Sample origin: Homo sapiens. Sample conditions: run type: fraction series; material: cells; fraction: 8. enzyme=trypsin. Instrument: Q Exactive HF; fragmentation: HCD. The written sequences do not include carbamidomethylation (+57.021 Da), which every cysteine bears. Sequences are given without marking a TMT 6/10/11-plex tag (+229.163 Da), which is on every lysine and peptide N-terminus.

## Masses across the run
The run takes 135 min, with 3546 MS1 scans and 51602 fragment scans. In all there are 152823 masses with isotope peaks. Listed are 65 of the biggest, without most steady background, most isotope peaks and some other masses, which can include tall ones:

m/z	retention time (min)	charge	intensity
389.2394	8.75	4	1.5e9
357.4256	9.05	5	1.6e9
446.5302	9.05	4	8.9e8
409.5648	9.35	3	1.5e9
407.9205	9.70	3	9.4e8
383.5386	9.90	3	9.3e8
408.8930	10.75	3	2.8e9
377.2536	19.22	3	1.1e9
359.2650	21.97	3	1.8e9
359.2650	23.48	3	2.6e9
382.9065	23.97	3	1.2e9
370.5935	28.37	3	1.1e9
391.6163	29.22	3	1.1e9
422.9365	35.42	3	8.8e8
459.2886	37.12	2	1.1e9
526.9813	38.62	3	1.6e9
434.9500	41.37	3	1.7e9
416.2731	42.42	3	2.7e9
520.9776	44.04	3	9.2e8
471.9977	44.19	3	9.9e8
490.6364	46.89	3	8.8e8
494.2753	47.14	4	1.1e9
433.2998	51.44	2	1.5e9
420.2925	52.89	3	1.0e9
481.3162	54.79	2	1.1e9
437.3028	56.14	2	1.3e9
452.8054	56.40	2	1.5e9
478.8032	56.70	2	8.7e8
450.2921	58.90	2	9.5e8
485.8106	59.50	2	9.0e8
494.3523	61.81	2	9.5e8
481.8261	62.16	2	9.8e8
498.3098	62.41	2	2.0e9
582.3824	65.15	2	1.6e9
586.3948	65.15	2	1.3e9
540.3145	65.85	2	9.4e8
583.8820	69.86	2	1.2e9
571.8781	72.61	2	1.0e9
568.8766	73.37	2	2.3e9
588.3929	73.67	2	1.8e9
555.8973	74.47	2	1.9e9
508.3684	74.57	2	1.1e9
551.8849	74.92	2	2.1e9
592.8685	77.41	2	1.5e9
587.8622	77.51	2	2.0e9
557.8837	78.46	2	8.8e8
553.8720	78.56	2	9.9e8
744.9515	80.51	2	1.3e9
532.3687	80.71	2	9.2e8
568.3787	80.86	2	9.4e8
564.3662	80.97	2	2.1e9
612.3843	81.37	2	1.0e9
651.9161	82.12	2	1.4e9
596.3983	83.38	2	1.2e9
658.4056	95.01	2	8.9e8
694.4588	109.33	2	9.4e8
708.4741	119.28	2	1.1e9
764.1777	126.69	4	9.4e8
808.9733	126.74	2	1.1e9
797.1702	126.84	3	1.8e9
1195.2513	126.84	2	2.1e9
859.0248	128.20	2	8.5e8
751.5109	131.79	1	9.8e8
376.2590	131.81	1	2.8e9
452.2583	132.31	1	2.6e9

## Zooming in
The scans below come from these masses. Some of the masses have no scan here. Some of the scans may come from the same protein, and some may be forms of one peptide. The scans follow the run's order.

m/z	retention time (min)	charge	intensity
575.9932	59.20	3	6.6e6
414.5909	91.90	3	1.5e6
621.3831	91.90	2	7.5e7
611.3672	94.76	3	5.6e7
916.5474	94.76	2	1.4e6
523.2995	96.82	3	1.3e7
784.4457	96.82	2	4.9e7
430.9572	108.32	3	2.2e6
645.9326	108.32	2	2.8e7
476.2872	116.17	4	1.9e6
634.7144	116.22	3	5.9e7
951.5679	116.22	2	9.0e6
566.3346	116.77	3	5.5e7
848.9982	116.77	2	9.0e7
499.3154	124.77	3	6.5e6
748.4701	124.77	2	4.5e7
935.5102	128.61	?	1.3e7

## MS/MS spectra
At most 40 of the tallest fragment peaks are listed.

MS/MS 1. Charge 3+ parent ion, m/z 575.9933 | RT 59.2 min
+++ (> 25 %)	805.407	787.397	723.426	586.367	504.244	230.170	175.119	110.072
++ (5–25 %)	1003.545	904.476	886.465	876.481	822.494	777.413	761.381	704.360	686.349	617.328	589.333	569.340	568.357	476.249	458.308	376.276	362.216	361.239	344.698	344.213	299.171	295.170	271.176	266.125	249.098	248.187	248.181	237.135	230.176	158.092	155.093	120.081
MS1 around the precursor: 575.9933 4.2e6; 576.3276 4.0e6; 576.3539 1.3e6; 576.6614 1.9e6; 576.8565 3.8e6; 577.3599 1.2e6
Peak labels:
110.072	immonium H
158.092	y1-NH3
175.119	y1
230.170	intact tag
237.135	int VH
266.125	int HQ
271.176	y2-NH3
299.171	int QGL
344.213	b1
362.216	y6++
458.308	y4
476.249	a2
504.244	b2
569.340	y5-NH3
586.367	y5
589.333	a3
617.328	b3
686.349	b4-H2O
704.360	b4
723.426	y6
777.413	a5
787.397	b5-H2O
805.407	b5
822.494	y7
876.481	a6
886.465	b6-H2O
904.476	b6
1003.545	b7
Best match: NCISTVVHQGLIR
Estimated probability: 99%
Source protein: DNA-dependent protein kinase catalytic subunit (PRKDC, P78527)

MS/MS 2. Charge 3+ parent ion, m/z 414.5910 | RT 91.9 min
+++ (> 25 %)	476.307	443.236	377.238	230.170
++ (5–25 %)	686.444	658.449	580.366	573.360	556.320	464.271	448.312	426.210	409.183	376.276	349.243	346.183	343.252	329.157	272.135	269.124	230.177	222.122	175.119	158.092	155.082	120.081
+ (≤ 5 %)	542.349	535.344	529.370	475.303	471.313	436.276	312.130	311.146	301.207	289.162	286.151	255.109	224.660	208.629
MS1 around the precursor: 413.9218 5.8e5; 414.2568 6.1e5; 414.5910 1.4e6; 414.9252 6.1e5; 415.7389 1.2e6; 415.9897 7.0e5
Peak labels:
120.081	immonium F
155.082	int PG
158.092	y1-NH3
175.119	y1
222.122	y4++
230.170	intact tag
269.124	int PGN
272.135	y2-NH3
289.162	y2
329.157	y3-NH3
346.183	y3
349.243	a1
377.238	b1
426.210	y4-NH3
443.236	y4
448.312	a2
476.307	b2
556.320	y5
573.360	b3
658.449	a4
686.444	b4
Best match: FVPLLPGNR
Estimated probability: 99%
Source protein: DNA-dependent protein kinase catalytic subunit (PRKDC, P78527)

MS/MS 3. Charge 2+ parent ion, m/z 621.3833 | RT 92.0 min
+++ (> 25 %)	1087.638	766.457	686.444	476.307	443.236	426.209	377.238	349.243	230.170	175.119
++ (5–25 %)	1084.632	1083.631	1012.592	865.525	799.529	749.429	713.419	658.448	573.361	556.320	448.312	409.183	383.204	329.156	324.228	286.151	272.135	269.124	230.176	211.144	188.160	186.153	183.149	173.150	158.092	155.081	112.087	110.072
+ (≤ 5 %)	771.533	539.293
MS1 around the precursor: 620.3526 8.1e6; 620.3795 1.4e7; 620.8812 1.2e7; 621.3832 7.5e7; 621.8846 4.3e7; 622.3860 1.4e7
The same neutral mass as scan 2, at another charge and at about the same time. Shared peaks include scan 2's b1, b2, b3, b4, y1, y4 and y5.
Peak labels:
112.087	immonium R-NH3
155.081	int PG
158.092	y1-NH3
175.119	y1
183.149	int PL-CO
211.144	int PL
230.170	intact tag
269.124	int PGN
272.135	y2-NH3
324.228	int PLL
329.156	y3-NH3
349.243	a1
377.238	b1
426.209	y4-NH3
443.236	y4
448.312	a2
476.307	b2
539.293	y5-NH3
556.320	y5
573.361	b3
658.448	a4
686.444	b4
749.429	y7-NH3
766.457	y7
771.533	a5
799.529	b5
865.525	y8
Best match: FVPLLPGNR
Estimated probability: 99%
Source protein: DNA-dependent protein kinase catalytic subunit (PRKDC, P78527)

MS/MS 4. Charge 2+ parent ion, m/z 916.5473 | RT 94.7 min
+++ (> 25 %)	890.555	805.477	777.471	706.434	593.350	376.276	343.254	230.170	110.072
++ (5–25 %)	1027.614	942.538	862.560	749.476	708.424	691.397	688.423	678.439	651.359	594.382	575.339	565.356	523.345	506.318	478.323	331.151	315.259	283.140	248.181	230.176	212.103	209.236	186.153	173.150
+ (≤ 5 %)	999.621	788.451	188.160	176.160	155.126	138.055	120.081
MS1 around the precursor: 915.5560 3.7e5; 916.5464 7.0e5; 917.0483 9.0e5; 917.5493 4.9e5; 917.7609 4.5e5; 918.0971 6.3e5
Peak labels:
110.072	immonium H
120.081	immonium F
212.103	int PN
230.170	intact tag
283.140	int PNA
315.259	a1
343.254	b1
376.276	y1
478.323	a2
506.318	b2
523.345	y2
565.356	a3
575.339	b3-H2O
593.350	b3
594.382	y3
678.439	a4
688.423	b4-H2O
691.397	y4-NH3
706.434	b4
708.424	y4
749.476	a5
777.471	b5
788.451	y5-NH3
805.477	y5
862.560	a6
890.555	b6
942.538	y6
999.621	a7
1027.614	b7
Best match: LYSLALHPNAFK
Estimated probability: 99%
Source protein: DNA-dependent protein kinase catalytic subunit (PRKDC, P78527)

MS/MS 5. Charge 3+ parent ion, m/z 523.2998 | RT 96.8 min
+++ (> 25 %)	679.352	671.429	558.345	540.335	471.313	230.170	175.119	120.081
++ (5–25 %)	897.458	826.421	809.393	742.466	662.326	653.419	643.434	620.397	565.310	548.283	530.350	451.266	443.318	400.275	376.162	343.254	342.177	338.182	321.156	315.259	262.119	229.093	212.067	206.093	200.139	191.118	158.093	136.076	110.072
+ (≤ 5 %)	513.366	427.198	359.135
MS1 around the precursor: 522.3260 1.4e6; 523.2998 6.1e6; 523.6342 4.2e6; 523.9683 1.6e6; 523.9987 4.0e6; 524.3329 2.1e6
Peak labels:
120.081	immonium F
136.076	immonium Y
158.093	y1-NH3
175.119	y1
229.093	int NN
230.170	intact tag
262.119	int FN
315.259	a1
321.156	y2-NH3
338.182	y2
342.177	int NNI
343.254	b1
376.162	int FNN
400.275	b2
443.318	a3
451.266	y3
471.313	b3
530.350	a4
540.335	b4-H2O
548.283	y4-NH3
558.345	b4
565.310	y4
643.434	a5
653.419	b5-H2O
662.326	y5-NH3
671.429	b5
679.352	y5
742.466	b6
809.393	y6-NH3
826.421	y6
897.458	y7
Best match: LGASLAFNNIYR
Estimated probability: 99%
Source protein: DNA-dependent protein kinase catalytic subunit (PRKDC, P78527)

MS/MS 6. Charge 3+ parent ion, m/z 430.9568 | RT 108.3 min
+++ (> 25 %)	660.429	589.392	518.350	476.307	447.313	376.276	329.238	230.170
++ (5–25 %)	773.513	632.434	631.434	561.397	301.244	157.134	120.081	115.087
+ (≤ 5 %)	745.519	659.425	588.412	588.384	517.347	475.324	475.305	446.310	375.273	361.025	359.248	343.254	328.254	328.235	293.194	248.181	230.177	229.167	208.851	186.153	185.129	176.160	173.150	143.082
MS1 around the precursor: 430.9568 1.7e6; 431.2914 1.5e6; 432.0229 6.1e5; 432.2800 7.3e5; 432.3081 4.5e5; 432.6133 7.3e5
Peak labels:
115.087	int AA-CO
120.081	immonium F
143.082	int AA
157.134	int LA-CO
185.129	int LA
230.170	intact tag
301.244	a1
329.238	b1
359.248	y1-NH3
376.276	y1
447.313	y2
476.307	b2
518.350	y3
561.397	a3
589.392	b3
631.434	y4
632.434	a4
660.429	b4
745.519	a5
773.513	b5
Best match: VFLALAAK
Estimated probability: 99%
Source protein: DNA-dependent protein kinase catalytic subunit (PRKDC, P78527)

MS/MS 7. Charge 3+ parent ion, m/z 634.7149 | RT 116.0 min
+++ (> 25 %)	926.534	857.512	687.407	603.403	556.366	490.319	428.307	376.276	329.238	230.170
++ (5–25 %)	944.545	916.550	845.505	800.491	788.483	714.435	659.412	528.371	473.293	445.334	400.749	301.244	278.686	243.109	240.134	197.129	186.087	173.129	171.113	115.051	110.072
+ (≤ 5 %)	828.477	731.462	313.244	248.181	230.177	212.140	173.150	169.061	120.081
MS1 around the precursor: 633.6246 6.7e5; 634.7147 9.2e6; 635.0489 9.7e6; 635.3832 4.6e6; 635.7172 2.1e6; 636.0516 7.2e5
Peak labels:
115.051	int GG
171.113	int LG
186.087	int GQ
230.170	intact tag
243.109	int GGQ
301.244	a1
329.238	b1
376.276	y1
428.307	b2
473.293	y2-NH3
490.319	y2
528.371	a3
556.366	b3
603.403	y3
659.412	a4
687.407	b4
714.435	y4-NH3
731.462	y4
788.483	y5
800.491	b5
828.477	y6-NH3
845.505	y6
857.512	b6
916.550	a7
926.534	b7-H2O
944.545	b7
Best match: VVQMLGSLGGQINK
Estimated probability: 99%
Source protein: DNA-dependent protein kinase catalytic subunit (PRKDC, P78527)

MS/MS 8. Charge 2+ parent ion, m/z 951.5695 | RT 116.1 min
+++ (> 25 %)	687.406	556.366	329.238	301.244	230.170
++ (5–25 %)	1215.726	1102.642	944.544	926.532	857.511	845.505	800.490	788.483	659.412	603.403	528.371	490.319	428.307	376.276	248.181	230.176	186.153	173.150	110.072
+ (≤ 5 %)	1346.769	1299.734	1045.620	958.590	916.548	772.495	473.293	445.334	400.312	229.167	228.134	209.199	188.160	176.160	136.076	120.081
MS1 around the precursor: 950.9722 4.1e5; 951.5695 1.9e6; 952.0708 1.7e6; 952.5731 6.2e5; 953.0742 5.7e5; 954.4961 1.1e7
Same neutral mass as scan 7, at another charge and at about the same time. The peaks in common include that scan's b5, b6, b7, y1, y2, y3, y5 and y6.
Peak labels:
228.134	int VQ
230.170	intact tag
301.244	a1
329.238	b1
376.276	y1
400.312	a2
428.307	b2
473.293	y2-NH3
490.319	y2
528.371	a3
556.366	b3
603.403	y3
659.412	a4
687.406	b4
772.495	a5
788.483	y5
800.490	b5
845.505	y6
857.511	b6
916.548	a7
926.532	b7-H2O
944.544	b7
958.590	y7
1045.620	y8
1102.642	y9
1215.726	y10
1299.734	b11
1346.769	y11
Best match: VVQMLGSLGGQINK
Estimated probability: 99%
Source protein: DNA-dependent protein kinase catalytic subunit (PRKDC, P78527)

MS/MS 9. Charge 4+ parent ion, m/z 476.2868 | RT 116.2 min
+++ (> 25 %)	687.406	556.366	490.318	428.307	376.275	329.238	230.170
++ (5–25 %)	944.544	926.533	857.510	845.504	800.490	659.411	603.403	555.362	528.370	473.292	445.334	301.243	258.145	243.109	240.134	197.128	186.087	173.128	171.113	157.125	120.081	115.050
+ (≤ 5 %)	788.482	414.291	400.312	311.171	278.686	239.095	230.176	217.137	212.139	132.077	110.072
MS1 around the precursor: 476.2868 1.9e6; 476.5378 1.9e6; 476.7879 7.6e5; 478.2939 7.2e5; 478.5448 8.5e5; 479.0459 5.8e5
The same neutral mass as scan 7, in a different charge state and at about the same time. Recurring here: scan 7's b5, b6, b7, y1, y2, y3, y5 and y6.
Peak labels:
115.050	int GG
171.113	int LG
186.087	int GQ
230.170	intact tag
240.134	int LGS-H2O
243.109	int GGQ
258.145	int LGS
301.243	a1
329.238	b1
376.275	y1
400.312	a2
428.307	b2
473.292	y2-NH3
490.318	y2
528.370	a3
556.366	b3
603.403	y3
659.411	a4
687.406	b4
788.482	y5
800.490	b5
845.504	y6
857.510	b6
926.533	b7-H2O
944.544	b7
Best match: VVQMLGSLGGQINK
Estimated probability: 99%
Source protein: DNA-dependent protein kinase catalytic subunit (PRKDC, P78527)

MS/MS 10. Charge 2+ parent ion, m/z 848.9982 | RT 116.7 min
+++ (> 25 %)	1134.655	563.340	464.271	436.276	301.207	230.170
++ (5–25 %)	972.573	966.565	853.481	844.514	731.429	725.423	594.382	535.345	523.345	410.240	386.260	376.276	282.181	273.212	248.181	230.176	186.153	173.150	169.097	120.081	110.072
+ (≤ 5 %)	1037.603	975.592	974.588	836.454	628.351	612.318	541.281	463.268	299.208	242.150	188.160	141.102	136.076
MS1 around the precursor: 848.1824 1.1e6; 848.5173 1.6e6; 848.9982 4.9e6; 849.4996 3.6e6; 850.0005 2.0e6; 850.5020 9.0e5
Peak labels:
120.081	immonium F
136.076	immonium Y
141.102	int PA-CO
169.097	int PA
230.170	intact tag
242.150	int LQ
273.212	a1
282.181	int PAL
301.207	b1
376.276	y1
410.240	int PALQ
436.276	a2
464.271	b2
523.345	y2
535.345	a3
541.281	int PALQM
563.340	b3
594.382	y3
612.318	int PALQMA
725.423	y4
731.429	b5
836.454	y5-NH3
844.514	b6
853.481	y5
966.565	y6
972.573	b7
1037.603	y7
1134.655	y8
Best match: AYVPALQMAFK
Estimated probability: 99%
Source protein: DNA-dependent protein kinase catalytic subunit (PRKDC, P78527)

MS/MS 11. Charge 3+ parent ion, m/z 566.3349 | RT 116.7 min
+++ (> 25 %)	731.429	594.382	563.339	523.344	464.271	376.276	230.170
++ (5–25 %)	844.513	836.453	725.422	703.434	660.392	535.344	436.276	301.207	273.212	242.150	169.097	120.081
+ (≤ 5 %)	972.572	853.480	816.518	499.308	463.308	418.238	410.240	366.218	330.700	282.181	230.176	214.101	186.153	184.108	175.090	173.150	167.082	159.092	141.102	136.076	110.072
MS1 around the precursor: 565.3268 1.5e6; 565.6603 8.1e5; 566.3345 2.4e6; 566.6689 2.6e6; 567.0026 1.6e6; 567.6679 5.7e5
Same neutral mass as scan 10, in a different charge state and at about the same time. The peaks in common include scan 10's b5, b6, b7, y1, y2, y3, y4 and y5.
Peak labels:
120.081	immonium F
136.076	immonium Y
141.102	int PA-CO
169.097	int PA
230.170	intact tag
242.150	int LQ
273.212	a1
282.181	int PAL
301.207	b1
376.276	y1
410.240	int PALQ
436.276	a2
464.271	b2
523.344	y2
535.344	a3
563.339	b3
594.382	y3
660.392	b4
703.434	a5
725.422	y4
731.429	b5
816.518	a6
836.453	y5-NH3
844.513	b6
853.480	y5
972.572	b7
Best match: AYVPALQMAFK
Estimated probability: 99%
Source protein: DNA-dependent protein kinase catalytic subunit (PRKDC, P78527)

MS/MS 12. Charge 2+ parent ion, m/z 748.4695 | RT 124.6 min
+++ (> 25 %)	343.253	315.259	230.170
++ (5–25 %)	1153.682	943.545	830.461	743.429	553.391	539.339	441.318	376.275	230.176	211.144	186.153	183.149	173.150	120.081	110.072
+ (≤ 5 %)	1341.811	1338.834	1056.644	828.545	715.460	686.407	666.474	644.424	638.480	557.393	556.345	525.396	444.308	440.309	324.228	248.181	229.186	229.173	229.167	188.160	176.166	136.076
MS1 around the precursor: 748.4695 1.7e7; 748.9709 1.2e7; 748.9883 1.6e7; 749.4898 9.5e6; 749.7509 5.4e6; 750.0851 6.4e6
Peak labels:
120.081	immonium F
136.076	immonium Y
183.149	int PL-CO
211.144	int PL
230.170	intact tag
315.259	a1
324.228	int PLI
343.253	b1
376.275	y1
440.309	b2
525.396	a3
539.339	y2
553.391	b3
638.480	a4
666.474	b4
686.407	y3
743.429	y4
830.461	y5
943.545	y6
1153.682	y8
Best match: LPLISGFYK
Estimated probability: 99%
Source protein: DNA-dependent protein kinase catalytic subunit (PRKDC, P78527)

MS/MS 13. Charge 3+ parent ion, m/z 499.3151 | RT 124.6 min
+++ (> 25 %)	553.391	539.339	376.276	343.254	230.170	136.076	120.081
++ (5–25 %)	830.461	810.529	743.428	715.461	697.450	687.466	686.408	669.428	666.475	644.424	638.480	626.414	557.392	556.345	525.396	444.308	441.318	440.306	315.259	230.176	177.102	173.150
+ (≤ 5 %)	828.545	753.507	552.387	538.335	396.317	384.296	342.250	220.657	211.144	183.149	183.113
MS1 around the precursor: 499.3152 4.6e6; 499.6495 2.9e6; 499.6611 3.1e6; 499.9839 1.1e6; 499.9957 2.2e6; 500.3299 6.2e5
The same neutral mass as scan 12, at another charge and at about the same time. Shared peaks include that scan's b2, b3, b4, y1, y2, y3, y4 and y5.
Peak labels:
120.081	immonium F
136.076	immonium Y
183.149	int PL-CO
211.144	int PL
230.170	intact tag
315.259	a1
343.254	b1
376.276	y1
440.306	b2
525.396	a3
539.339	y2
553.391	b3
638.480	a4
666.475	b4
686.408	y3
743.428	y4
753.507	b5
810.529	b6
830.461	y5
Best match: LPLISGFYK
Estimated probability: 99%
Source protein: DNA-dependent protein kinase catalytic subunit (PRKDC, P78527)

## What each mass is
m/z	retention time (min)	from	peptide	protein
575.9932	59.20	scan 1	NCISTVVHQGLIR	PRKDC
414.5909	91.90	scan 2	FVPLLPGNR	PRKDC
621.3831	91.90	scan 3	FVPLLPGNR	PRKDC
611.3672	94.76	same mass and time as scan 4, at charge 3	LYSLALHPNAFK	PRKDC
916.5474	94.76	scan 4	LYSLALHPNAFK	PRKDC
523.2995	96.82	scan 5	LGASLAFNNIYR	PRKDC
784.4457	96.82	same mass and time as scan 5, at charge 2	LGASLAFNNIYR	PRKDC
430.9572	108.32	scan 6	VFLALAAK	PRKDC
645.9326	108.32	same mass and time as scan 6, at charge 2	VFLALAAK	PRKDC
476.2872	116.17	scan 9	VVQMLGSLGGQINK	PRKDC
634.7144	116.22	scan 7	VVQMLGSLGGQINK	PRKDC
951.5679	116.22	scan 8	VVQMLGSLGGQINK	PRKDC
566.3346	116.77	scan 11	AYVPALQMAFK	PRKDC
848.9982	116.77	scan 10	AYVPALQMAFK	PRKDC
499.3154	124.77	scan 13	LPLISGFYK	PRKDC
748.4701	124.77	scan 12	LPLISGFYK	PRKDC
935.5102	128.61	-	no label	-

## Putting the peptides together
- Scans 1, 2, 3, 4, 5, 6, 7, 8, 9, 10, 11, 12 and 13: 8 peptides of DNA-dependent protein kinase catalytic subunit (PRKDC, P78527). These scans cover residues 464-471, 477-489, 660-668, 747-757, 855-868, 1063-1074, 1076-1087 and 1194-1202 of its 4128 residues.